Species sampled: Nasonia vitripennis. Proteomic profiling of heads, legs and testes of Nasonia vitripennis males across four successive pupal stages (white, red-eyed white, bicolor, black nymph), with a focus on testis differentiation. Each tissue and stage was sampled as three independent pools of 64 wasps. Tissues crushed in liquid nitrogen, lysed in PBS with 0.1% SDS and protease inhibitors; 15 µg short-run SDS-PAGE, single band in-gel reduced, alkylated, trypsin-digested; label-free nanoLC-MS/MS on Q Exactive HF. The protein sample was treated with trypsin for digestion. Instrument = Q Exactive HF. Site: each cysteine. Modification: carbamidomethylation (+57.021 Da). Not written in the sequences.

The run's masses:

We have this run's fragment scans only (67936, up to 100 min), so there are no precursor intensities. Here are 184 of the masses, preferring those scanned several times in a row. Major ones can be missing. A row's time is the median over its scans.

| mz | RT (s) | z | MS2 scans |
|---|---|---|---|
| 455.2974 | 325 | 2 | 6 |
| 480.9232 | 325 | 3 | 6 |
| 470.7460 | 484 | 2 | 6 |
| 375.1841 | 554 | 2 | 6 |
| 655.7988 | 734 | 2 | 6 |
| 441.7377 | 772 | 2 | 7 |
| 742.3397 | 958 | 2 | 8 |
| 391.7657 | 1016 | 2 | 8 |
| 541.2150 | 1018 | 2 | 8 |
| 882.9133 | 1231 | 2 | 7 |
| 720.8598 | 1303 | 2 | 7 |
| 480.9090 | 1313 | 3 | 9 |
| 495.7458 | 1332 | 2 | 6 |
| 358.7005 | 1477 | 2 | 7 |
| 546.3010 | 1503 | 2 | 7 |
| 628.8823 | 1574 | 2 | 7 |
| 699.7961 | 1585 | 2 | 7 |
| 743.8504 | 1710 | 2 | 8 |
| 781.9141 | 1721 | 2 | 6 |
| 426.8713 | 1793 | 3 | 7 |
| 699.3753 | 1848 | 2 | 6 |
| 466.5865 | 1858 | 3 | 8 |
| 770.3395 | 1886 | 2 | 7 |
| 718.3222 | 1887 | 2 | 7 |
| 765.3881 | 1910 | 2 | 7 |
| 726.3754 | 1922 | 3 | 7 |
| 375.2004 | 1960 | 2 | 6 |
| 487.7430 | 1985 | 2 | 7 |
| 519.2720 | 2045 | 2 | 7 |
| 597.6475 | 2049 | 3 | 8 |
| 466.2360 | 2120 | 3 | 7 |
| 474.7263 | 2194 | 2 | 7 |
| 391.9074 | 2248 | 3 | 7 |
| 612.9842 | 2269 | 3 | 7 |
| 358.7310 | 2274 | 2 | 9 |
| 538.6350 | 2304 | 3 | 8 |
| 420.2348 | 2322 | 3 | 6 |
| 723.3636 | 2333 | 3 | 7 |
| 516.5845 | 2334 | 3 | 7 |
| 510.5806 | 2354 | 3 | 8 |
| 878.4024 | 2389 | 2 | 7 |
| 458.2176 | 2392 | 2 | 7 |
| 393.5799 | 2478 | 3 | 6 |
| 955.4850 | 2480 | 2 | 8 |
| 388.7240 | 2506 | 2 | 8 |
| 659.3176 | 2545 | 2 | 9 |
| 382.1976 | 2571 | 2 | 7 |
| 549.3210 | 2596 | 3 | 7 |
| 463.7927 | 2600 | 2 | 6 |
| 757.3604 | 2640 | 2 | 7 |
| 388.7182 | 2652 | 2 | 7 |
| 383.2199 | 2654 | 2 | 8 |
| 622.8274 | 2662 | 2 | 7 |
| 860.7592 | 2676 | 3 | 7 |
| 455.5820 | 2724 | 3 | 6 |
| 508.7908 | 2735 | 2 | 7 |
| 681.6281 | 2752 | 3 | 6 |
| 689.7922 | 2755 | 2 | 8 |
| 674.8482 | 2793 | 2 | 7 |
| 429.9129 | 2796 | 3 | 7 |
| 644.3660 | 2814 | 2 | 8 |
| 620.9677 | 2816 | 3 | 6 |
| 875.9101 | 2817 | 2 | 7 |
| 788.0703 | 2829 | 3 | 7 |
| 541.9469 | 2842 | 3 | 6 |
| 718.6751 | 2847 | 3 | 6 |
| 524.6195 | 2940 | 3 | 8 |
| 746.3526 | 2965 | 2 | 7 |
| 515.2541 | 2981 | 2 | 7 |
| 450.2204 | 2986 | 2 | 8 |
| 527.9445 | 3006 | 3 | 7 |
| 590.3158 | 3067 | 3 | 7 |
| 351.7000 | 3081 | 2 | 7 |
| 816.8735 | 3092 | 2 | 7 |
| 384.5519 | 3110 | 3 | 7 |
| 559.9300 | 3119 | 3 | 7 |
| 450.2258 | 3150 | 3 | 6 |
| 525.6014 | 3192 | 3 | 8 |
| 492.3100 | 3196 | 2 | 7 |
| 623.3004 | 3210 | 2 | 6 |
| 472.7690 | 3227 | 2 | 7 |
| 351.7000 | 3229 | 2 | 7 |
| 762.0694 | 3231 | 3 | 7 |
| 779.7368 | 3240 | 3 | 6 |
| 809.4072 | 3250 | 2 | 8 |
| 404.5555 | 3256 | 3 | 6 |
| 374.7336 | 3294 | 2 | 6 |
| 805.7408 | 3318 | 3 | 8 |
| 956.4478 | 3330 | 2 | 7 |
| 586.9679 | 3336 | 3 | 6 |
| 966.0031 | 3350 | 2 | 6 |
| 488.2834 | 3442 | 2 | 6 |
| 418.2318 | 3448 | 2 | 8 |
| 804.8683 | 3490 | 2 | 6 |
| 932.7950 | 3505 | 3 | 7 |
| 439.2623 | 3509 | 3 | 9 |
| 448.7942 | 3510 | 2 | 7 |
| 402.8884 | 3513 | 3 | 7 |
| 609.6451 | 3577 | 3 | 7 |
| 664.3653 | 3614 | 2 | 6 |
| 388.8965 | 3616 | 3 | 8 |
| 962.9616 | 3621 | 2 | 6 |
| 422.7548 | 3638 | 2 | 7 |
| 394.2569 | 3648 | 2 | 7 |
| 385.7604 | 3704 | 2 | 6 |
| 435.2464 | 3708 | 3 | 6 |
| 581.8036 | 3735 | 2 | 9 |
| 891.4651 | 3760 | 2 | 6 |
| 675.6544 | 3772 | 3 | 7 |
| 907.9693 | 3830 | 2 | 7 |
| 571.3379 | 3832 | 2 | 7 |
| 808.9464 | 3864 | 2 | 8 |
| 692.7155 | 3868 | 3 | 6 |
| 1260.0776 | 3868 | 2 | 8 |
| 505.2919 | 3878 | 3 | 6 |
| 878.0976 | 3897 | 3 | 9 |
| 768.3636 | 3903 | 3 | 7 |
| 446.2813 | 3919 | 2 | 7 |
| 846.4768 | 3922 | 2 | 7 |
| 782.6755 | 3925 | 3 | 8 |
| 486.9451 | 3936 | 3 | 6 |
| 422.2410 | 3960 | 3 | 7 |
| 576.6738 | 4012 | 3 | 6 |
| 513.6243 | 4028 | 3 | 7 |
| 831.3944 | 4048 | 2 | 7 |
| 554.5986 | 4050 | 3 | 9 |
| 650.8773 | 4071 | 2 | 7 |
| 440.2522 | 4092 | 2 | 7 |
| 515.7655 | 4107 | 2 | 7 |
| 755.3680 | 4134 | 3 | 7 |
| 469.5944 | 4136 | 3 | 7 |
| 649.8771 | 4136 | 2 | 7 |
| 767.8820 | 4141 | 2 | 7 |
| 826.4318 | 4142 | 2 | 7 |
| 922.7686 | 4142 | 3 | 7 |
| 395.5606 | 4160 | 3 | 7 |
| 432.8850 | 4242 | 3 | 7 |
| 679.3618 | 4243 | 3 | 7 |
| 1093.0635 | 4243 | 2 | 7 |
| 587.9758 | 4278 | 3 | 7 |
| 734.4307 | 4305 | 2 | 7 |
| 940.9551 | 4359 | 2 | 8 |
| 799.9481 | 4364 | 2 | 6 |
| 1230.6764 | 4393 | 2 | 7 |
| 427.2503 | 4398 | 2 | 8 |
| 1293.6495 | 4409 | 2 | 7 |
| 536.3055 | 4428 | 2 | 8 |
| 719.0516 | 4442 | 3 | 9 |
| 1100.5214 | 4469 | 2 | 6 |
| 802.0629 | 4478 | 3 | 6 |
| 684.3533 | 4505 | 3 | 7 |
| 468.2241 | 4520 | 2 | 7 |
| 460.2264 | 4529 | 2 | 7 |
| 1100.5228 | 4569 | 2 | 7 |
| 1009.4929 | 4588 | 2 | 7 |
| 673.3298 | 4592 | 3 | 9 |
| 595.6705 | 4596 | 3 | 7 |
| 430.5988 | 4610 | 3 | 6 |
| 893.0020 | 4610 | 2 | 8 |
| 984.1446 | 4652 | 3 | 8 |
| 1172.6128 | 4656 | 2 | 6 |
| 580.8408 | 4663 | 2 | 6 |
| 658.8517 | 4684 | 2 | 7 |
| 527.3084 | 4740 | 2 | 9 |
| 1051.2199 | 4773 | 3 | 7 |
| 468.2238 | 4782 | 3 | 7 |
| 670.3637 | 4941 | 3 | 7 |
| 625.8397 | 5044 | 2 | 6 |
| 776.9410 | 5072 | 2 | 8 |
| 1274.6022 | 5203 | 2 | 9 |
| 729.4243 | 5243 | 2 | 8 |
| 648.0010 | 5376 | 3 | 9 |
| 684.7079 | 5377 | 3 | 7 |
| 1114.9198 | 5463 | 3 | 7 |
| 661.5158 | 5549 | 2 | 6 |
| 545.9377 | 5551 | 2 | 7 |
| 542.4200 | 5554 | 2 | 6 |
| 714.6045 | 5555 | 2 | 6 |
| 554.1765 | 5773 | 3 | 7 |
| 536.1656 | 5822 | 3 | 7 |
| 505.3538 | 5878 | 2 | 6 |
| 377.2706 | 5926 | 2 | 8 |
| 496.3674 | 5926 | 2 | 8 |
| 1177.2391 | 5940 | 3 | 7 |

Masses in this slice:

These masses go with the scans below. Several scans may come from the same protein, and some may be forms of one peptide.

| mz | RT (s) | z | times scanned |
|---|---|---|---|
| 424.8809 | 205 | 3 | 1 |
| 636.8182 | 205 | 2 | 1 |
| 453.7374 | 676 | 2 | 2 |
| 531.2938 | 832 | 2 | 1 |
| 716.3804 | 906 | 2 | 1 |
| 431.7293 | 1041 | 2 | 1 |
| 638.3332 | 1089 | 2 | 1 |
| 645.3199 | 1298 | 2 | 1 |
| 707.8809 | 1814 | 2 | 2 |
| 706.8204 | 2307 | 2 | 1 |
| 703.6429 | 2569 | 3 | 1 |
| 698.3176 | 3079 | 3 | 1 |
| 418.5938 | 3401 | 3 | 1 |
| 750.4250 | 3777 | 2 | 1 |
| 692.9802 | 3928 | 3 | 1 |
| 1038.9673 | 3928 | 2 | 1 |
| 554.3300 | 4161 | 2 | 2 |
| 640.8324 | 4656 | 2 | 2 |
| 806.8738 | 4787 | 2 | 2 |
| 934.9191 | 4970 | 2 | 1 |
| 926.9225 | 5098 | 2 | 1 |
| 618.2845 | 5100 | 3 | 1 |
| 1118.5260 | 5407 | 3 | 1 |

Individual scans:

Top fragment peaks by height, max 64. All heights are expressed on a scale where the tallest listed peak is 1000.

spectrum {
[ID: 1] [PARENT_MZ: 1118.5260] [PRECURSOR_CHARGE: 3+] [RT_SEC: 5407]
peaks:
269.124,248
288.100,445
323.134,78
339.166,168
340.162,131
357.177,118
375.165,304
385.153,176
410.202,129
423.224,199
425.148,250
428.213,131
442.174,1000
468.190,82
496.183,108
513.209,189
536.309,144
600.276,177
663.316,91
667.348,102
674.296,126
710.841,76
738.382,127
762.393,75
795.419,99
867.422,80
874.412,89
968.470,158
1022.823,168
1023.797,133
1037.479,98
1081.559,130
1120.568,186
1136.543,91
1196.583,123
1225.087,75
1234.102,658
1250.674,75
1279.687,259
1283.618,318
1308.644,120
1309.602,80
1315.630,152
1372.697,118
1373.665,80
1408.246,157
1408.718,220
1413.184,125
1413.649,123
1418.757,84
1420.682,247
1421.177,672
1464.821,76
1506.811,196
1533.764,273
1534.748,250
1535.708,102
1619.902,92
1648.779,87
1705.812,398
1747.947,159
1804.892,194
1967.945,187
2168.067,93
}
Peptide matches:
#1 [Acetyl]-MNPGAPNYPMASLYVGDLHSDITEAMLFEK	0.99
From: Polyadenylate-binding protein (100113726, A0A7M7J6Q0)
Fragment annotation:
m/z 269.124: NPG internal
m/z 288.100: b2
m/z 340.162: NPGA internal
m/z 375.165: PNY internal
m/z 385.153: b3
m/z 423.224: y3
m/z 425.148: b4-NH3
m/z 442.174: b4
m/z 496.183: b5-NH3
m/z 513.209: b5
m/z 536.309: y4
m/z 600.276: PGAPNY internal
m/z 663.316: PMASLY internal
m/z 667.348: y5
m/z 674.296: PNYPMA internal
m/z 710.841: y12++
m/z 738.382: y6
m/z 867.422: y7
m/z 968.470: y8
m/z 1022.823: y28+++
m/z 1081.559: y9
m/z 1196.583: y10
m/z 1225.087: y22-H2O++
m/z 1234.102: y22++
m/z 1283.618: y11
m/z 1315.630: y23++
m/z 1420.682: y12
m/z 1421.177: y25++
m/z 1533.764: y13
m/z 1705.812: y15
m/z 1804.892: y16
m/z 1967.945: y17
m/z 2168.067: y19

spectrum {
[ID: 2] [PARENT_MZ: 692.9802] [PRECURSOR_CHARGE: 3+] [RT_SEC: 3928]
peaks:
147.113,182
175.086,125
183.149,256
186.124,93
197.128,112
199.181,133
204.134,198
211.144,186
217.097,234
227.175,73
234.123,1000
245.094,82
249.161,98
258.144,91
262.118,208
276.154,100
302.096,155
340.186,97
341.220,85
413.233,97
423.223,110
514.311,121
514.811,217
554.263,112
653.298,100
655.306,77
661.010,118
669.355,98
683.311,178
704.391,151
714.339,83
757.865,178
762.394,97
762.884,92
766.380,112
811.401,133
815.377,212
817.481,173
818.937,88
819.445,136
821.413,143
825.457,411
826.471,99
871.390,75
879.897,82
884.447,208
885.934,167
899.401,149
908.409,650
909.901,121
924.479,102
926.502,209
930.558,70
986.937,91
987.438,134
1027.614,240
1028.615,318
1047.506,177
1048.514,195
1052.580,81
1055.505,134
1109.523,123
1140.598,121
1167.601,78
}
Peptide matches:
#1 NFGEDMTDDKLKEMFEK	0.99
From: Polyadenylate-binding protein (100113726, A0A7M7J6Q0)
Fragment annotation:
m/z 147.113: y1
m/z 234.123: a2
m/z 245.094: b2-NH3
m/z 258.144: y2-H2O
m/z 262.118: b2
m/z 276.154: y2
m/z 302.096: GED internal
m/z 423.223: y3
m/z 554.263: y4
m/z 683.311: y5
m/z 757.865: y12++
m/z 811.401: y6
m/z 815.377: y13++
m/z 871.390: y14-NH3++
m/z 879.897: y14++
m/z 899.401: y15-H2O++
m/z 908.409: y15++
m/z 924.479: y7
m/z 1052.580: y8
m/z 1167.601: y9

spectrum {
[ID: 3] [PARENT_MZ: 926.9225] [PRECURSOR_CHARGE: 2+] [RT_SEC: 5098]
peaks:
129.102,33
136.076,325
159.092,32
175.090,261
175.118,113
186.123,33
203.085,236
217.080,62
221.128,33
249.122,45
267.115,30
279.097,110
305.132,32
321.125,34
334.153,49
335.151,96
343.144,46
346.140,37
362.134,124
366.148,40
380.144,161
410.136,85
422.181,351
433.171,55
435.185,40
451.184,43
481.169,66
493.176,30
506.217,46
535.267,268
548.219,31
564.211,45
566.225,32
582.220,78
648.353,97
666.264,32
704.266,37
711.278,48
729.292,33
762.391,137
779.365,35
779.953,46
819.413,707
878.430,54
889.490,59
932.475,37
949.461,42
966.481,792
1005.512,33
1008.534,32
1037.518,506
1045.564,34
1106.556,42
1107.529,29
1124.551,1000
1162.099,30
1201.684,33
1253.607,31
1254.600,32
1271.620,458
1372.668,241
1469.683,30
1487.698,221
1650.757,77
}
Peptide matches:
#1 AMYDTFSAFGNILSCR	0.99
From: Polyadenylate-binding protein (100113726, A0A7M7J6Q0)
Fragment annotation:
m/z 136.076: imm(Y)
m/z 175.090: a2
m/z 175.118: y1
m/z 203.085: b2
m/z 217.080: DT internal
m/z 221.128: TF-CO internal
m/z 249.122: TF internal
m/z 279.097: YD internal
m/z 335.151: y2
m/z 362.134: YDT-H2O internal
m/z 366.148: b3
m/z 380.144: YDT internal
m/z 410.136: MYD internal
m/z 422.181: y3
m/z 451.184: DTFS internal
m/z 535.267: y4
m/z 564.211: b5-H2O
m/z 582.220: b5
m/z 648.353: y5
m/z 711.278: b6-H2O
m/z 729.292: b6
m/z 762.391: y6
m/z 819.413: y7
m/z 949.461: y8-NH3
m/z 966.481: y8
m/z 1037.518: y9
m/z 1107.529: y10-NH3
m/z 1124.551: y10
m/z 1253.607: y11-H2O
m/z 1254.600: y11-NH3
m/z 1271.620: y11
m/z 1372.668: y12
m/z 1469.683: y13-H2O
m/z 1487.698: y13
m/z 1650.757: y14

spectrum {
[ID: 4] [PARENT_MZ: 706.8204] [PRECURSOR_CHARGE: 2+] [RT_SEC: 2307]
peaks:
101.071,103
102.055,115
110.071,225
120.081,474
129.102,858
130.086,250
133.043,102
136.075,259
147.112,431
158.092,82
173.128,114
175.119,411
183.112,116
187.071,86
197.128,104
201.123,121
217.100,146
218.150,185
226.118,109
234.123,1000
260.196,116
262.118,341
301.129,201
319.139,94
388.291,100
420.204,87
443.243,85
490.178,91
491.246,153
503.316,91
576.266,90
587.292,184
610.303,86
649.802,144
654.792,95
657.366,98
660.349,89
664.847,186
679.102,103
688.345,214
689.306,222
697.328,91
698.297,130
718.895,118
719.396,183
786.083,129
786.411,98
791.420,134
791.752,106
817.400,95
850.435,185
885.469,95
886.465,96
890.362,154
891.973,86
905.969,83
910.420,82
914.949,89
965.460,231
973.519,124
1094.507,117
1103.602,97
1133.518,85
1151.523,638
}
Against scan 2, this peptide measures about 664.29 Da lighter. The peaks in common include scan 2's b2 and y1. Shifted by that mass, divided by the ion's charge: that scan's y8 to 388.291 (y3 here), y9 to 503.316 (y4 here), y15++ to 576.266 (y10++ here).
Peptide matches:
#1 NFGEDMTDDKLK	0.99
From: Polyadenylate-binding protein (100113726, A0A7M7J6Q0)
Fragment annotation:
m/z 102.055: imm(E)
m/z 120.081: imm(F)
m/z 129.102: y1-H2O
m/z 130.086: y1-NH3
m/z 147.112: y1
m/z 187.071: GE internal
m/z 234.123: a2
m/z 260.196: y2
m/z 262.118: b2
m/z 301.129: b3-H2O
m/z 319.139: b3
m/z 388.291: y3
m/z 503.316: y4
m/z 576.266: y10++
m/z 649.802: y11++
m/z 719.396: y6
m/z 850.435: y7
m/z 965.460: y8
m/z 1094.507: y9
m/z 1133.518: y10-H2O
m/z 1151.523: y10

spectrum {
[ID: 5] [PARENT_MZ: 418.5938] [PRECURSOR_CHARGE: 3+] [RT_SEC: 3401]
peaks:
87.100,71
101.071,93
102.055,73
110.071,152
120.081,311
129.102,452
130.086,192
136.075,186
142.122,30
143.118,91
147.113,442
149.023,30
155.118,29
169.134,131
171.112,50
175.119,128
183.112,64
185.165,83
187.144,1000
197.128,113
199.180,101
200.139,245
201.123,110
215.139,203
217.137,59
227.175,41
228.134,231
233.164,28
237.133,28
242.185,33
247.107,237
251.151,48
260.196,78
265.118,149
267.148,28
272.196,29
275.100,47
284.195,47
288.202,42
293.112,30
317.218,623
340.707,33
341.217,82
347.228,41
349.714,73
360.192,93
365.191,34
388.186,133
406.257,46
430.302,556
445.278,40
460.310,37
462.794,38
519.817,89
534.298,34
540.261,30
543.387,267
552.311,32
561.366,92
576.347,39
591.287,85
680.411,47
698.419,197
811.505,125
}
Peptide matches: unknown

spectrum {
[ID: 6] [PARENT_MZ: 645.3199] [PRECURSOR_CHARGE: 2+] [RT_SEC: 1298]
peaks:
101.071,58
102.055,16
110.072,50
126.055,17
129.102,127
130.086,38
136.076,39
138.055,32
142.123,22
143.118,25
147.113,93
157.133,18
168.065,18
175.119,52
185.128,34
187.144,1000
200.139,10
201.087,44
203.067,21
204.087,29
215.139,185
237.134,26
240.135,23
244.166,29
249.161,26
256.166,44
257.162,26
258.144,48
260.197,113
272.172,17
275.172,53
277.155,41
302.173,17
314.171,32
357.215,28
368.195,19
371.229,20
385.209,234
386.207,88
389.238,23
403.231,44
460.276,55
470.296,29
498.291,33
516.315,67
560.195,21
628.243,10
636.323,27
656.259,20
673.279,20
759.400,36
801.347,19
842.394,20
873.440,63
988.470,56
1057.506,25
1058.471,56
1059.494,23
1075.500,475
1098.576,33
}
Peptide matches:
#1 TISDNNELQQK	0.99
From: Kinectin (A0A7M7LV56)
Fragment annotation:
m/z 101.071: imm(Q)
m/z 102.055: imm(E)
m/z 129.102: y1-H2O
m/z 130.086: y1-NH3
m/z 147.113: y1
m/z 187.144: a2
m/z 203.067: SD internal
m/z 215.139: b2
m/z 257.162: y2-H2O
m/z 258.144: y2-NH3
m/z 275.172: y2
m/z 302.173: b3
m/z 386.207: y3-NH3
m/z 403.231: y3
m/z 516.315: y4
m/z 759.400: y6
m/z 873.440: y7
m/z 988.470: y8
m/z 1058.471: y9-NH3
m/z 1075.500: y9

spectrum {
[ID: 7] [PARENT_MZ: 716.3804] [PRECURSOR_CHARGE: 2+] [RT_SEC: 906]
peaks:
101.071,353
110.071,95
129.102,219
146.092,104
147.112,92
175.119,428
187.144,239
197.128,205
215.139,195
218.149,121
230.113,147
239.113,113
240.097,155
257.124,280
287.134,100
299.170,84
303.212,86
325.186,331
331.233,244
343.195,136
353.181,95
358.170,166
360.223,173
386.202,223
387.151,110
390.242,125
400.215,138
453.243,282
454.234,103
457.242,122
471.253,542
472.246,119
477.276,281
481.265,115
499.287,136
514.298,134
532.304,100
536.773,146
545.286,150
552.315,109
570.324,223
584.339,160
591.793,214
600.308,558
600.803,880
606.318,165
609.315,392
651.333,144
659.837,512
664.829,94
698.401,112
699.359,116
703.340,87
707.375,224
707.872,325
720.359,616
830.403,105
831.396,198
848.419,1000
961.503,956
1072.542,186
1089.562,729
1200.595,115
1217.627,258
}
Peptide matches:
#1 LTQQLQNESSKR	0.99
From: Kinectin (A0A7M7LV56)
Fragment annotation:
m/z 101.071: imm(Q)
m/z 175.119: y1
m/z 187.144: a2
m/z 197.128: b2-H2O
m/z 215.139: b2
m/z 230.113: TQ internal
m/z 257.124: QQ internal
m/z 303.212: y2
m/z 325.186: b3-H2O
m/z 343.195: b3
m/z 358.170: TQQ internal
m/z 390.242: y3
m/z 453.243: b4-H2O
m/z 454.234: b4-NH3
m/z 471.253: b4
m/z 472.246: y8-H2O++
m/z 477.276: y4
m/z 536.773: y9-NH3++
m/z 545.286: y9++
m/z 584.339: b5
m/z 600.308: y10-H2O++
m/z 600.803: y10-NH3++
m/z 606.318: y5
m/z 609.315: y10++
m/z 651.333: y11-NH3++
m/z 659.837: y11++
m/z 703.340: y6-NH3
m/z 707.375: precursor-H2O++
m/z 707.872: precursor-NH3++
m/z 720.359: y6
m/z 830.403: y7-H2O
m/z 831.396: y7-NH3
m/z 848.419: y7
m/z 961.503: y8
m/z 1072.542: y9-NH3
m/z 1089.562: y9
m/z 1200.595: y10-NH3
m/z 1217.627: y10

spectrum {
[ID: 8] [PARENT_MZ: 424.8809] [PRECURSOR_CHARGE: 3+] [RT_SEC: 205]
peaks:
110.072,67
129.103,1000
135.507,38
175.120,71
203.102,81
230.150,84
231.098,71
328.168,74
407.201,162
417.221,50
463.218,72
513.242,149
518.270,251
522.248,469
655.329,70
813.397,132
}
Peptide matches:
#1 TKTESAHTQNR	0.99
From: Kinectin (A0A7M7LV56)
Fragment annotation:
m/z 110.072: imm(H)
m/z 175.120: y1
m/z 203.102: TE-CO internal
m/z 230.150: b2
m/z 231.098: TE internal
m/z 328.168: y5++
m/z 407.201: y7++
m/z 417.221: y3
m/z 513.242: y9-H2O++
m/z 518.270: y4
m/z 522.248: y9++
m/z 655.329: y5
m/z 813.397: y7

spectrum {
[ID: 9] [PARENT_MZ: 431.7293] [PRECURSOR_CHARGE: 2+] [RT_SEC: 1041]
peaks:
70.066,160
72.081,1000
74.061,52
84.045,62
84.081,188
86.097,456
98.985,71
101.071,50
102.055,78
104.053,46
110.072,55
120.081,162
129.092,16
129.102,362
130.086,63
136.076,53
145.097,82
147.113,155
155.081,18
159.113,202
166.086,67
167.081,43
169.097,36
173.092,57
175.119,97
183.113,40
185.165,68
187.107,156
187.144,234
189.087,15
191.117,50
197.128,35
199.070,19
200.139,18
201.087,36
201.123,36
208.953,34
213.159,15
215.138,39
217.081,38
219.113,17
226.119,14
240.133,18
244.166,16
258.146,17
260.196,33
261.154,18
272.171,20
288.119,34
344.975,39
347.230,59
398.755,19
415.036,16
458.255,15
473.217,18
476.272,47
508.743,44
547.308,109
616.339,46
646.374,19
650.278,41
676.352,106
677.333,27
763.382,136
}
Peptide matches:
#1 VSEAESLK	0.99
From: Kinectin (A0A7M7LV56)
Fragment annotation:
m/z 72.081: imm(V)
m/z 84.045: imm(E-H2O)
m/z 84.081: imm(K-NH3)
m/z 86.097: imm(L/I)
m/z 102.055: imm(E)
m/z 129.102: y1-H2O
m/z 130.086: y1-NH3
m/z 147.113: y1
m/z 159.113: a2
m/z 169.097: b2-H2O
m/z 173.092: EA-CO internal
m/z 183.113: SL-H2O internal
m/z 187.107: b2
m/z 189.087: SE-CO internal
m/z 199.070: SE-H2O internal
m/z 201.087: EA internal
m/z 201.123: SL internal
m/z 217.081: SE internal
m/z 260.196: y2
m/z 288.119: SEA internal
m/z 347.230: y3
m/z 458.255: y4-H2O
m/z 476.272: y4
m/z 547.308: y5
m/z 676.352: y6
m/z 763.382: y7

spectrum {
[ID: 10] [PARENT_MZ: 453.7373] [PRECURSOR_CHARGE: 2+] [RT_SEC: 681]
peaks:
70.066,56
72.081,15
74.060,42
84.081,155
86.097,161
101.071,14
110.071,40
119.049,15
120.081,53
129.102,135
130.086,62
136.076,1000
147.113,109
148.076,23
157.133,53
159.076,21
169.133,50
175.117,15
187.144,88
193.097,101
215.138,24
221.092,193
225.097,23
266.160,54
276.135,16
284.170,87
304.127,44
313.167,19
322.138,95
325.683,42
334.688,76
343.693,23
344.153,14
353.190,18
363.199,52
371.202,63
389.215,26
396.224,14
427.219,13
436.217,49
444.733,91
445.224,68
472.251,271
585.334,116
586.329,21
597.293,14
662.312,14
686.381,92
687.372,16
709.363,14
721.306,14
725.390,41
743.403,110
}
Peptide matches:
#1 YGTITSHK	0.99
From: Polyadenylate-binding protein (100113726, A0A7M7J6Q0)
Fragment annotation:
m/z 74.060: imm(T)
m/z 84.081: imm(K-NH3)
m/z 86.097: imm(L/I)
m/z 110.071: imm(H)
m/z 129.102: y1-H2O
m/z 130.086: y1-NH3
m/z 136.076: imm(Y)
m/z 147.113: y1
m/z 159.076: GT internal
m/z 187.144: TI-CO internal
m/z 193.097: a2
m/z 215.138: TI internal
m/z 221.092: b2
m/z 225.097: SH internal
m/z 266.160: y2-H2O
m/z 284.170: y2
m/z 304.127: b3-H2O
m/z 322.138: b3
m/z 334.688: y6-H2O++
m/z 343.693: y6++
m/z 353.190: y3-H2O
m/z 363.199: y7-H2O++
m/z 371.202: y3
m/z 444.733: precursor-H2O++
m/z 445.224: precursor-NH3++
m/z 472.251: y4
m/z 585.334: y5
m/z 686.381: y6
m/z 725.390: y7-H2O
m/z 743.403: y7

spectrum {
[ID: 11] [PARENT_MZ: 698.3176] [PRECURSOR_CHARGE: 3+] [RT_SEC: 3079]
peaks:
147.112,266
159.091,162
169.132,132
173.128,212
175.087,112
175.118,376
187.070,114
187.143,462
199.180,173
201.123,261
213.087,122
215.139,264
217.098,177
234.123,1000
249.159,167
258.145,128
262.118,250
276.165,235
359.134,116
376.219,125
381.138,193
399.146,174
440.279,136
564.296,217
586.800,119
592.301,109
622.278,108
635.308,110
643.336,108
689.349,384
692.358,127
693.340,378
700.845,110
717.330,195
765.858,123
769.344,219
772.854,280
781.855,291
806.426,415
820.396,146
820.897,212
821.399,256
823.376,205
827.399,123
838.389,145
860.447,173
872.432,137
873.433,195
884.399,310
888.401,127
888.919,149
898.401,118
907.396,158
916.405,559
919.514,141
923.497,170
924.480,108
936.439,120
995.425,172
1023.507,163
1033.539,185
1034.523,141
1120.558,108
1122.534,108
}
Against scan 2, this peptide measures about 16.01 Da heavier. The peaks in common include scan 2's b2 and y1. Shifted by that mass, divided by the ion's charge: that scan's y6 to 827.399, y12++ to 765.858, y13++ to 823.376, y15++ to 916.405.
Peptide matches:
#1 NFGEDMTDDKLKEM[Oxidation]FEK	0.80
#2 NFGEDM[Oxidation]TDDKLKEMFEK	0.10
The peaks do not settle the modification site.
From: Polyadenylate-binding protein (100113726, A0A7M7J6Q0)
Fragment annotation, assuming the first:
m/z 147.112: y1
m/z 234.123: a2
m/z 258.145: y2-H2O
m/z 262.118: b2
m/z 592.301: y9++
m/z 765.858: y12++
m/z 823.376: y13++
m/z 827.399: y6
m/z 907.396: y15-H2O++
m/z 916.405: y15++

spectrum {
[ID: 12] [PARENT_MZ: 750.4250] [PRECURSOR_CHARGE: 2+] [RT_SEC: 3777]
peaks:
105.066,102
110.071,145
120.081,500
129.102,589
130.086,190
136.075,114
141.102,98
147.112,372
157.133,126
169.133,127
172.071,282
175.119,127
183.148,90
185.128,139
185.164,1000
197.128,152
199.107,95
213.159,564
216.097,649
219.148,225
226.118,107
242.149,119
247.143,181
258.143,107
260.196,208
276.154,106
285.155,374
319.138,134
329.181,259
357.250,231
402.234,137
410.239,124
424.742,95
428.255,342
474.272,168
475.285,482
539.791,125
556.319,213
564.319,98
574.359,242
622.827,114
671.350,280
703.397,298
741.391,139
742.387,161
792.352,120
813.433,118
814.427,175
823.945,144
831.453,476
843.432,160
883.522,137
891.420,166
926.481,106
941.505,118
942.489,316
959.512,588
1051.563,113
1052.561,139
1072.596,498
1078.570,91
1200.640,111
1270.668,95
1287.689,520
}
Peptide matches:
#1 LVSQLQQEVSQLK	0.99
From: Kinectin (A0A7M7LV56)
Fragment annotation:
m/z 129.102: y1-H2O
m/z 130.086: y1-NH3
m/z 147.112: y1
m/z 185.164: a2
m/z 213.159: b2
m/z 216.097: SQ internal
m/z 242.149: QL internal
m/z 260.196: y2
m/z 329.181: SQL internal
m/z 410.239: b4-H2O
m/z 475.285: y4
m/z 574.359: y5
m/z 703.397: y6
m/z 814.427: y7-NH3
m/z 831.453: y7
m/z 926.481: b8
m/z 941.505: y8-H2O
m/z 942.489: y8-NH3
m/z 959.512: y8
m/z 1072.596: y9
m/z 1270.668: y11-NH3
m/z 1287.689: y11

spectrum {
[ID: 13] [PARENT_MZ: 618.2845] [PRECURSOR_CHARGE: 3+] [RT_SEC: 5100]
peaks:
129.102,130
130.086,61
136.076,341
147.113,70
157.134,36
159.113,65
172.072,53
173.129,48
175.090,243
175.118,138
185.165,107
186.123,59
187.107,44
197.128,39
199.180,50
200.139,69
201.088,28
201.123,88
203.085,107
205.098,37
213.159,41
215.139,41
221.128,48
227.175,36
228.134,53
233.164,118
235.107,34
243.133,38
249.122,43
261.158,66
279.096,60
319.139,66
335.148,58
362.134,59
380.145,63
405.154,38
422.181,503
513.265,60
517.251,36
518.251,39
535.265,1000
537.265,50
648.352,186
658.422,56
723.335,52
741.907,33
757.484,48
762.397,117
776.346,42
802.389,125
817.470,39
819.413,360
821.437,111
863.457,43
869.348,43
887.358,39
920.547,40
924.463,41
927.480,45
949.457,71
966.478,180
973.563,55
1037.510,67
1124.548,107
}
Same neutral mass as scan 3, at another charge and at about the same time. Shared peaks include scan 3's y3, y4, y5, y6, y7, y8, y9 and y10.
Peptide matches:
#1 AMYDTFSAFGNILSCR	0.99
From: Polyadenylate-binding protein (100113726, A0A7M7J6Q0)
Fragment annotation:
m/z 136.076: imm(Y)
m/z 172.072: GN internal
m/z 173.129: LS-CO internal
m/z 175.090: a2
m/z 175.118: y1
m/z 199.180: IL-CO internal
m/z 200.139: NI-CO internal
m/z 201.123: LS internal
m/z 203.085: b2
m/z 205.098: FG internal
m/z 221.128: TF-CO internal
m/z 227.175: IL internal
m/z 228.134: NI internal
m/z 235.107: FS internal
m/z 249.122: TF internal
m/z 279.096: YD internal
m/z 319.139: FGN internal
m/z 335.148: y2
m/z 362.134: YDT-H2O internal
m/z 380.145: YDT internal
m/z 405.154: y3-NH3
m/z 422.181: y3
m/z 517.251: y4-H2O
m/z 535.265: y4
m/z 648.352: y5
m/z 762.397: y6
m/z 802.389: y7-NH3
m/z 819.413: y7
m/z 869.348: b8-H2O
m/z 887.358: b8
m/z 949.457: y8-NH3
m/z 966.478: y8
m/z 1037.510: y9
m/z 1124.548: y10

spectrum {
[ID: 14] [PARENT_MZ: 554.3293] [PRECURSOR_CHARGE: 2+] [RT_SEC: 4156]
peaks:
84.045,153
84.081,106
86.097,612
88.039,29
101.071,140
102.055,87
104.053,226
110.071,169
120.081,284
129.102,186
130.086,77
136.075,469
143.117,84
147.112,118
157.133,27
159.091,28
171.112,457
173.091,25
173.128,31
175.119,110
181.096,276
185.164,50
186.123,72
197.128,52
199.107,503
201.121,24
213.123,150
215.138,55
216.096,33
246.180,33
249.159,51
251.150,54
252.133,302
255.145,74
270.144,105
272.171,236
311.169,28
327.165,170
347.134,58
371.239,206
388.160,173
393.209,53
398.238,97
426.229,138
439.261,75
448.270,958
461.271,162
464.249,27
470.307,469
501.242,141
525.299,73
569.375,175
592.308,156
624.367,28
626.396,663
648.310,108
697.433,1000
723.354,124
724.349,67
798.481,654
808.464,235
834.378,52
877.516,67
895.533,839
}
Peptide matches:
#1 [Acetyl]-AVPTAGVVVPR	0.99
From: UBC core domain-containing protein (100122032, A0A7M7LMP9)
Fragment annotation:
m/z 171.112: PT-CO internal
m/z 173.091: TA internal
m/z 175.119: y1
m/z 181.096: PT-H2O internal
m/z 197.128: VP internal
m/z 199.107: PT internal
m/z 213.123: b2
m/z 252.133: PTA-H2O internal
m/z 255.145: y2-NH3
m/z 270.144: PTA internal
m/z 272.171: y2
m/z 327.165: PTAG internal
m/z 371.239: y3
m/z 393.209: b4-H2O
m/z 439.261: y9-H2O++
m/z 448.270: y9++
m/z 464.249: b5-H2O
m/z 470.307: y4
m/z 525.299: PTAGVV internal
m/z 569.375: y5
m/z 626.396: y6
m/z 697.433: y7
m/z 798.481: y8
m/z 877.516: y9-H2O
m/z 895.533: y9
Probably mixed in: SYHIFYQMMSGAVK (3+, m/z 554.60): y1 147.112, y2 246.180, b3 388.160, y5 461.271, b4 501.242, y6 592.308, b5 648.310, y7 723.354

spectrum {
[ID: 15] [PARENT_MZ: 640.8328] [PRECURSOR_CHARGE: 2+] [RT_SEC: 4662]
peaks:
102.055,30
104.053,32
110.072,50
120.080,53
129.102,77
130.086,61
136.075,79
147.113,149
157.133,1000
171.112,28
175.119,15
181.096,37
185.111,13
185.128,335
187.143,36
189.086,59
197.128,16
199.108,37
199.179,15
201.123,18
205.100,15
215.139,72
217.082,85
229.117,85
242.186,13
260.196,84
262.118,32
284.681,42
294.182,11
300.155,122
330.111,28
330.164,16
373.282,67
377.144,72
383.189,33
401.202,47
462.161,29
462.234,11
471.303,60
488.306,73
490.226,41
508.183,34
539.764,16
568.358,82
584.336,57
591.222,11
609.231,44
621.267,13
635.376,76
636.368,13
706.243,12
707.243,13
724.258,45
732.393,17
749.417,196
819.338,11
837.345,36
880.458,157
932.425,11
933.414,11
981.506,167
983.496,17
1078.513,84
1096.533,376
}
Peptide matches:
#1 ALDTMNFDIIK	0.99
From: Polyadenylate-binding protein (100113726, A0A7M7J6Q0)
Fragment annotation:
m/z 104.053: imm(M)
m/z 120.080: imm(F)
m/z 129.102: y1-H2O
m/z 130.086: y1-NH3
m/z 147.113: y1
m/z 157.133: a2
m/z 185.128: b2
m/z 189.086: DT-CO internal
m/z 201.123: LD-CO internal
m/z 217.082: DT internal
m/z 229.117: LD internal
m/z 242.186: y2-H2O
m/z 260.196: y2
m/z 262.118: NF internal
m/z 300.155: b3
m/z 330.164: LDT internal
m/z 373.282: y3
m/z 377.144: NFD internal
m/z 383.189: b4-H2O
m/z 401.202: b4
m/z 462.161: DTMN internal
m/z 488.306: y4
m/z 490.226: NFDI internal
m/z 508.183: MNFD internal
m/z 539.764: y9-H2O++
m/z 635.376: y5
m/z 732.393: y6-NH3
m/z 749.417: y6
m/z 880.458: y7
m/z 981.506: y8
m/z 1078.513: y9-H2O
m/z 1096.533: y9

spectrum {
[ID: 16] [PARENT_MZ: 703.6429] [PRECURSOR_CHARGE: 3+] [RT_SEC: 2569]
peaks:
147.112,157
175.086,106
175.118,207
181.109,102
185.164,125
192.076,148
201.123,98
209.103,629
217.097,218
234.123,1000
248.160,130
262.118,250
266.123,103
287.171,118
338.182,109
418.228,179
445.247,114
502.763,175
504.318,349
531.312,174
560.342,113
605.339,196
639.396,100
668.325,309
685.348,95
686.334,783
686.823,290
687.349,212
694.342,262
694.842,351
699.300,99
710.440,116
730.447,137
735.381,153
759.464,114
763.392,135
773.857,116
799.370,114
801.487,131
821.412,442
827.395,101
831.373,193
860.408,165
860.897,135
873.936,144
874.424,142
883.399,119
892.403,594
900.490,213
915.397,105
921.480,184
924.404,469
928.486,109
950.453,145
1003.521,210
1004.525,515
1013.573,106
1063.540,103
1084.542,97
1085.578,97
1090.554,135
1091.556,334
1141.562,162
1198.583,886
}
Against scan 2, the neutral mass is about 31.99 Da heavier. Shared peaks include that scan's b2 and y1. Shifted by that mass, divided by the ion's charge: that scan's y12++ to 773.857, y13++ to 831.373, y15++ to 924.404.
Peptide matches:
#1 NFGEDM[Oxidation]TDDKLKEM[Oxidation]FEK	0.90
From: Polyadenylate-binding protein (100113726, A0A7M7J6Q0)
Fragment annotation:
m/z 147.112: y1
m/z 234.123: a2
m/z 262.118: b2
m/z 699.300: y5
m/z 763.392: y6-CH4SO
m/z 773.857: y12++
m/z 799.370: y13-CH4SO++
m/z 827.395: y6
m/z 831.373: y13++
m/z 892.403: y15-CH4SO++
m/z 915.397: y15-H2O++
m/z 924.404: y15++

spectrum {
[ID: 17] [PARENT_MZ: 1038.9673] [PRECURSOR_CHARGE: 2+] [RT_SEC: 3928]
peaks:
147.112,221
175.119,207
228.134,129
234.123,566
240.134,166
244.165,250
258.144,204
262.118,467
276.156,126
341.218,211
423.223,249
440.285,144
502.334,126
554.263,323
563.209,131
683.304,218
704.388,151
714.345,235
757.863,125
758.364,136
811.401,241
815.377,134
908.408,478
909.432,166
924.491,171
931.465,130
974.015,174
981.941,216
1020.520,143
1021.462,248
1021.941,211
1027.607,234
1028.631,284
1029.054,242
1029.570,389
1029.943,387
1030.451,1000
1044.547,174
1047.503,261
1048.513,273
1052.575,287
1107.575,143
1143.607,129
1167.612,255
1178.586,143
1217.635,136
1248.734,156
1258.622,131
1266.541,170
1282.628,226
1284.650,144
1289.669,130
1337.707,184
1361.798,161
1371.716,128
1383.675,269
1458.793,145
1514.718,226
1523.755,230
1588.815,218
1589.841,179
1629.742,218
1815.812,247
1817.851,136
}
Same neutral mass as scan 2, at another charge and at about the same time. Recurring here: that scan's y5, y6, y7, y8, y9, y12++, y13++ and y15++.
Peptide matches:
#1 NFGEDMTDDKLKEMFEK	0.99
From: Polyadenylate-binding protein (100113726, A0A7M7J6Q0)
Fragment annotation:
m/z 147.112: y1
m/z 234.123: a2
m/z 258.144: y2-H2O
m/z 262.118: b2
m/z 276.156: y2
m/z 423.223: y3
m/z 554.263: y4
m/z 563.209: b5
m/z 683.304: y5
m/z 757.863: y12++
m/z 758.364: y12++ M+1
m/z 811.401: y6
m/z 815.377: y13++
m/z 908.408: y15++
m/z 924.491: y7
m/z 981.941: y16++
m/z 1030.451: precursor-NH3++
m/z 1052.575: y8
m/z 1167.612: y9
m/z 1282.628: y10
m/z 1383.675: y11
m/z 1514.718: y12
m/z 1629.742: y13
m/z 1815.812: y15

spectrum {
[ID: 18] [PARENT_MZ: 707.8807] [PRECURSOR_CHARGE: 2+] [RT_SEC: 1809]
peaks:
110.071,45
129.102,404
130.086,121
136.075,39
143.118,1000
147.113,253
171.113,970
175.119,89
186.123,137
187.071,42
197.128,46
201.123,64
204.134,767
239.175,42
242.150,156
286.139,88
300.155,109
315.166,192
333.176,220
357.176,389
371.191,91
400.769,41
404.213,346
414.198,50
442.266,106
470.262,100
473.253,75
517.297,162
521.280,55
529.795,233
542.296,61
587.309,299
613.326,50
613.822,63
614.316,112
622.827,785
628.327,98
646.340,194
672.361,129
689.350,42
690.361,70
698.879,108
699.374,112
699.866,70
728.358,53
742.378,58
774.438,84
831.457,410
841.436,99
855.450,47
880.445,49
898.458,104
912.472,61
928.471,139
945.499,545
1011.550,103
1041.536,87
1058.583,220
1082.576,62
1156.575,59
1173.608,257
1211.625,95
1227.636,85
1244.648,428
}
Peptide matches:
#1 AVADLNGKEIAEGK	0.99
From: Polyadenylate-binding protein (100113726, A0A7M7J6Q0)
Fragment annotation:
m/z 129.102: y1-H2O
m/z 130.086: y1-NH3
m/z 143.118: a2
m/z 147.113: y1
m/z 171.113: b2
m/z 186.123: y2-H2O
m/z 187.071: AD internal
m/z 204.134: y2
m/z 242.150: b3
m/z 286.139: VAD internal
m/z 300.155: ADL internal
m/z 315.166: y3-H2O
m/z 333.176: y3
m/z 357.176: b4
m/z 371.191: IAEG internal
m/z 404.213: y4
m/z 414.198: ADLN internal
m/z 442.266: a5
m/z 470.262: b5
m/z 473.253: y9++
m/z 517.297: y5
m/z 521.280: y10-NH3++
m/z 529.795: y10++
m/z 587.309: y11++
m/z 613.822: y12-H2O++
m/z 614.316: y12-NH3++
m/z 622.827: y12++
m/z 628.327: y6-H2O
m/z 646.340: y6
m/z 672.361: y13++
m/z 698.879: precursor-H2O++
m/z 774.438: y7
m/z 831.457: y8
m/z 880.445: b9-H2O
m/z 898.458: b9
m/z 928.471: y9-NH3
m/z 945.499: y9
m/z 1011.550: b10
m/z 1058.583: y10
m/z 1082.576: b11
m/z 1156.575: y11-NH3
m/z 1173.608: y11
m/z 1211.625: b12
m/z 1244.648: y12

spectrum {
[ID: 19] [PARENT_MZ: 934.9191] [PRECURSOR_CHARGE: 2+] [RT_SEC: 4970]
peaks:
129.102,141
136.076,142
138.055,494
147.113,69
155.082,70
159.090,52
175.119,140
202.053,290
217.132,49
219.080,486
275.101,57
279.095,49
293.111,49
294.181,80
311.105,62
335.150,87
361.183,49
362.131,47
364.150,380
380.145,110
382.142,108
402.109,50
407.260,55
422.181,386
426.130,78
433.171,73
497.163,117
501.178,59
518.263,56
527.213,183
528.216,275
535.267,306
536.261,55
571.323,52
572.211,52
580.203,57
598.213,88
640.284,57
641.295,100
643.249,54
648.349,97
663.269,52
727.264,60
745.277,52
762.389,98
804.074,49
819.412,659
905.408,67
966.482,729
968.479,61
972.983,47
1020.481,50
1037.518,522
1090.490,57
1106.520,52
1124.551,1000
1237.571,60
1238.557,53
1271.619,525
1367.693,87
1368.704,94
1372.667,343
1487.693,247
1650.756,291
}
Compared with scan 13, the neutral mass is about 15.99 Da heavier. The peaks in common include scan 13's y3, y4, y5, y6, y7, y8, y9 and y10. Shifted by that mass: scan 13's b2 to 219.080.
Peptide matches:
#1 AM[Oxidation]YDTFSAFGNILSCR	0.99
From: Polyadenylate-binding protein (100113726, A0A7M7J6Q0)
Fragment annotation:
m/z 136.076: imm(Y)
m/z 155.082: b2-CH4SO
m/z 175.119: y1
m/z 219.080: b2
m/z 279.095: YD internal
m/z 311.105: M[Oxidation]Y internal
m/z 335.150: y2
m/z 362.131: YDT-H2O internal
m/z 364.150: DTF internal
m/z 380.145: YDT internal
m/z 382.142: b3
m/z 422.181: y3
m/z 426.130: M[Oxidation]YD internal
m/z 433.171: b4-CH4SO
m/z 527.213: YDTF internal
m/z 535.267: y4
m/z 580.203: b5-H2O
m/z 598.213: b5
m/z 648.349: y5
m/z 762.389: y6
m/z 819.412: y7
m/z 966.482: y8
m/z 1037.518: y9
m/z 1124.551: y10
m/z 1271.619: y11
m/z 1372.667: y12
m/z 1487.693: y13
m/z 1650.756: y14

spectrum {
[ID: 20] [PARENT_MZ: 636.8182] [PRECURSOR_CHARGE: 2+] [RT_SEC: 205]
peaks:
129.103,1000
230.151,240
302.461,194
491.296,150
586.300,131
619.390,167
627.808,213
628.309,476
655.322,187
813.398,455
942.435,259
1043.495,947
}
The same neutral mass as scan 8, at another charge and at about the same time. Recurring here: that scan's b2, y5 and y7.
Peptide matches:
#1 TKTESAHTQNR	0.99
From: Kinectin (A0A7M7LV56)
Fragment annotation:
m/z 230.151: b2
m/z 586.300: y10++
m/z 627.808: precursor-H2O++
m/z 628.309: precursor-NH3++
m/z 655.322: y5
m/z 813.398: y7
m/z 942.435: y8
m/z 1043.495: y9

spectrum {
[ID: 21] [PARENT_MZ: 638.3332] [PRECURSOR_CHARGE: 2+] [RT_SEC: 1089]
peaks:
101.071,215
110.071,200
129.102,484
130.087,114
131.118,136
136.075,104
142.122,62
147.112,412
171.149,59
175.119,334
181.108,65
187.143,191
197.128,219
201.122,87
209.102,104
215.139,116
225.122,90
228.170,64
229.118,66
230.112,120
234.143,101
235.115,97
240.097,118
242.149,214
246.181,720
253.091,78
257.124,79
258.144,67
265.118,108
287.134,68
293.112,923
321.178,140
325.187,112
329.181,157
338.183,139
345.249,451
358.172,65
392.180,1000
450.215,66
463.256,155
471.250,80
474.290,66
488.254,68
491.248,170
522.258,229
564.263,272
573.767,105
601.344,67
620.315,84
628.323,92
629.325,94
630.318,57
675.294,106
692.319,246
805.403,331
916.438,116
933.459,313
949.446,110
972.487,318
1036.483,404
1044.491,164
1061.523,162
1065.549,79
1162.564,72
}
Against scan 7, the neutral mass is about 156.09 Da lighter. Shared peaks include scan 7's b2 and b4. Moved by the same mass: scan 7's y2 to 147.112 (y1 here), y3 to 234.143 (y2 here), y4 to 321.178 (y3 here), y5 to 450.215 (y4 here), y6 to 564.263 (y5 here).
Peptide matches:
#1 LTQQLQNESSK	0.99
From: Kinectin (A0A7M7LV56)
Fragment annotation:
m/z 101.071: imm(Q)
m/z 129.102: y1-H2O
m/z 130.087: y1-NH3
m/z 147.112: y1
m/z 187.143: a2
m/z 197.128: b2-H2O
m/z 215.139: b2
m/z 234.143: y2
m/z 321.178: y3
m/z 325.187: b3-H2O
m/z 358.172: TQQ internal
m/z 450.215: y4
m/z 471.250: b4
m/z 522.258: y9-H2O++
m/z 564.263: y5
m/z 629.325: precursor-H2O++
m/z 675.294: y6-NH3
m/z 692.319: y6
m/z 805.403: y7
m/z 916.438: y8-NH3
m/z 933.459: y8
m/z 1044.491: y9-NH3
m/z 1061.523: y9
m/z 1162.564: y10
Probably mixed in: IQSSNM[Oxidation]LNQAR (2+, m/z 639.31): y1 175.119, b2 242.149, b3 329.181, y4 488.254, y5 601.344, y8 949.446, y9 1036.483

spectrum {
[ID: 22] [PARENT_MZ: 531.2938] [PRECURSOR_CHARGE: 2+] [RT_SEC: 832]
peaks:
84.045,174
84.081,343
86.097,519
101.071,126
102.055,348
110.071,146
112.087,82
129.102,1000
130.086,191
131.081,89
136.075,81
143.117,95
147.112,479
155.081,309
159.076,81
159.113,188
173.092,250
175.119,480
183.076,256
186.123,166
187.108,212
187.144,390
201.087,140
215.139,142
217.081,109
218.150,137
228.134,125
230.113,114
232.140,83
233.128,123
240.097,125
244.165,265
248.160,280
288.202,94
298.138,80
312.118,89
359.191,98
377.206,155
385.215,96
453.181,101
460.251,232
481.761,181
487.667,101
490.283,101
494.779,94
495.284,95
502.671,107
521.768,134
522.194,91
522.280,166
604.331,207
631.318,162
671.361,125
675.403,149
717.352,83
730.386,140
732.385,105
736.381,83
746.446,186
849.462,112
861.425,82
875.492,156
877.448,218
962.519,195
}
Against scan 9, this peptide measures about 199.13 Da heavier. Recurring here: scan 9's b2 and y1. Shifted by that mass: that scan's y4 to 675.403 (y6 here), y5 to 746.446 (y7 here), y6 to 875.492 (y8 here), y7 to 962.519 (y9 here).
Peptide matches:
#1 VSEAESLKAK	0.99
From: Kinectin (A0A7M7LV56)
Fragment annotation:
m/z 84.045: imm(E-H2O)
m/z 84.081: imm(K-NH3)
m/z 86.097: imm(L/I)
m/z 102.055: imm(E)
m/z 129.102: y1-H2O
m/z 130.086: y1-NH3
m/z 147.112: y1
m/z 159.113: a2
m/z 187.108: b2
m/z 218.150: y2
m/z 298.138: b3-H2O
m/z 481.761: y9++
m/z 675.403: y6
m/z 746.446: y7
m/z 875.492: y8
m/z 962.519: y9

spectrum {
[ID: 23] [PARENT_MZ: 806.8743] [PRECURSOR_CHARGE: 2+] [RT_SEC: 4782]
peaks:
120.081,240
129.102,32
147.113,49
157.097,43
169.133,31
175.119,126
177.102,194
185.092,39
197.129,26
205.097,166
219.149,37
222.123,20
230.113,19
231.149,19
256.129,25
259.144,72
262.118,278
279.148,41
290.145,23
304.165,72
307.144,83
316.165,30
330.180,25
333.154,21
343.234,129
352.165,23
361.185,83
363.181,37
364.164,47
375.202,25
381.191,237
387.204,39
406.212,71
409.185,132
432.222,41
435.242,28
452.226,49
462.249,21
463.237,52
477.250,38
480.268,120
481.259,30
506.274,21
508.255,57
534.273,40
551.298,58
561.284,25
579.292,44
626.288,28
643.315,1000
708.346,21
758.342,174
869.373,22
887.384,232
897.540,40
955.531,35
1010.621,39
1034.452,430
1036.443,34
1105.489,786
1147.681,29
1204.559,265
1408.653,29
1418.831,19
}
Peptide matches:
#1 GFGFVAFEDPNAADR	0.99
From: Polyadenylate-binding protein (100113726, A0A7M7J6Q0)
Fragment annotation:
m/z 120.081: imm(F)
m/z 175.119: y1
m/z 177.102: a2
m/z 205.097: b2
m/z 262.118: b3
m/z 290.145: y2
m/z 304.165: GFV internal
m/z 352.165: FGF internal
m/z 361.185: y3
m/z 375.202: GFVA internal
m/z 381.191: a4
m/z 409.185: b4
m/z 432.222: y4
m/z 508.255: b5
m/z 551.298: a6
m/z 561.284: b6-H2O
m/z 579.292: b6
m/z 626.288: y6-NH3
m/z 643.315: y6
m/z 708.346: b7-H2O
m/z 758.342: y7
m/z 869.373: y8-H2O
m/z 887.384: y8
m/z 1034.452: y9
m/z 1105.489: y10
m/z 1204.559: y11
m/z 1408.653: y13
Probably mixed in: SPAM[Oxidation]NQDQIASIHLAEQLLPVK (3+, m/z 807.09): y1 147.113, b2 185.092, b3 256.129, y3 343.234, y8 897.540, y9 1010.621, y10 1147.681, y13 1418.831

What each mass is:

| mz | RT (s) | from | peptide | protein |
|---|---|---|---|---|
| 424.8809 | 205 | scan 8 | TKTESAHTQNR | Kinectin (A0A7M7LV56) |
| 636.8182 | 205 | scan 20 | TKTESAHTQNR | Kinectin (A0A7M7LV56) |
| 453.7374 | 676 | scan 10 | YGTITSHK | Polyadenylate-binding protein (A0A7M7J6Q0) |
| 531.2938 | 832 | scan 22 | VSEAESLKAK | Kinectin (A0A7M7LV56) |
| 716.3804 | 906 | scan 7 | LTQQLQNESSKR | Kinectin (A0A7M7LV56) |
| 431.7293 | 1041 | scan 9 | VSEAESLK | Kinectin (A0A7M7LV56) |
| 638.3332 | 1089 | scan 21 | LTQQLQNESSK | Kinectin (A0A7M7LV56) |
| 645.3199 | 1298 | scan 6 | TISDNNELQQK | Kinectin (A0A7M7LV56) |
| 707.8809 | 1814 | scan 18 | AVADLNGKEIAEGK | Polyadenylate-binding protein (A0A7M7J6Q0) |
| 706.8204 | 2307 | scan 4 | NFGEDMTDDKLK | Polyadenylate-binding protein (A0A7M7J6Q0) |
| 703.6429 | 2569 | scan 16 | NFGEDM[Oxidation]TDDKLKEM[Oxidation]FEK | Polyadenylate-binding protein (A0A7M7J6Q0) |
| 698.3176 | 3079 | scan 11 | NFGEDMTDDKLKEM[Oxidation]FEK (site uncertain) | Polyadenylate-binding protein (A0A7M7J6Q0) |
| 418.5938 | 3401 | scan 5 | not assigned | - |
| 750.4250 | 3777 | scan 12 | LVSQLQQEVSQLK | Kinectin (A0A7M7LV56) |
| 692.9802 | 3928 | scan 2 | NFGEDMTDDKLKEMFEK | Polyadenylate-binding protein (A0A7M7J6Q0) |
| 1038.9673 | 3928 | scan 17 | NFGEDMTDDKLKEMFEK | Polyadenylate-binding protein (A0A7M7J6Q0) |
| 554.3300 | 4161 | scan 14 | [Acetyl]-AVPTAGVVVPR | UBC core domain-containing protein (A0A7M7LMP9) |
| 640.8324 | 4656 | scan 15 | ALDTMNFDIIK | Polyadenylate-binding protein (A0A7M7J6Q0) |
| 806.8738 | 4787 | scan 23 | GFGFVAFEDPNAADR | Polyadenylate-binding protein (A0A7M7J6Q0) |
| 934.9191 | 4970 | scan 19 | AM[Oxidation]YDTFSAFGNILSCR | Polyadenylate-binding protein (A0A7M7J6Q0) |
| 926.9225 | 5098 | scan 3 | AMYDTFSAFGNILSCR | Polyadenylate-binding protein (A0A7M7J6Q0) |
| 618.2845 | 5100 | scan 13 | AMYDTFSAFGNILSCR | Polyadenylate-binding protein (A0A7M7J6Q0) |
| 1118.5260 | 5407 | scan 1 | [Acetyl]-MNPGAPNYPMASLYVGDLHSDITEAMLFEK | Polyadenylate-binding protein (A0A7M7J6Q0) |

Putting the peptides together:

- Scans 1, 2, 3, 4, 10, 11, 13, 15, 16, 17, 18, 19 and 23: 8 peptides of Polyadenylate-binding protein (100113726, A0A7M7J6Q0). These scans cover residues 1-30, 68-78, 114-129, 198-222 and 233-261 of its 627 residues.
- Scans 6, 7, 8, 9, 12, 20, 21 and 22: 7 peptides of Kinectin (A0A7M7LV56). These scans cover residues 1014-1024, 1032-1052, 1069-1080 and 1107-1119 of its 1233 residues.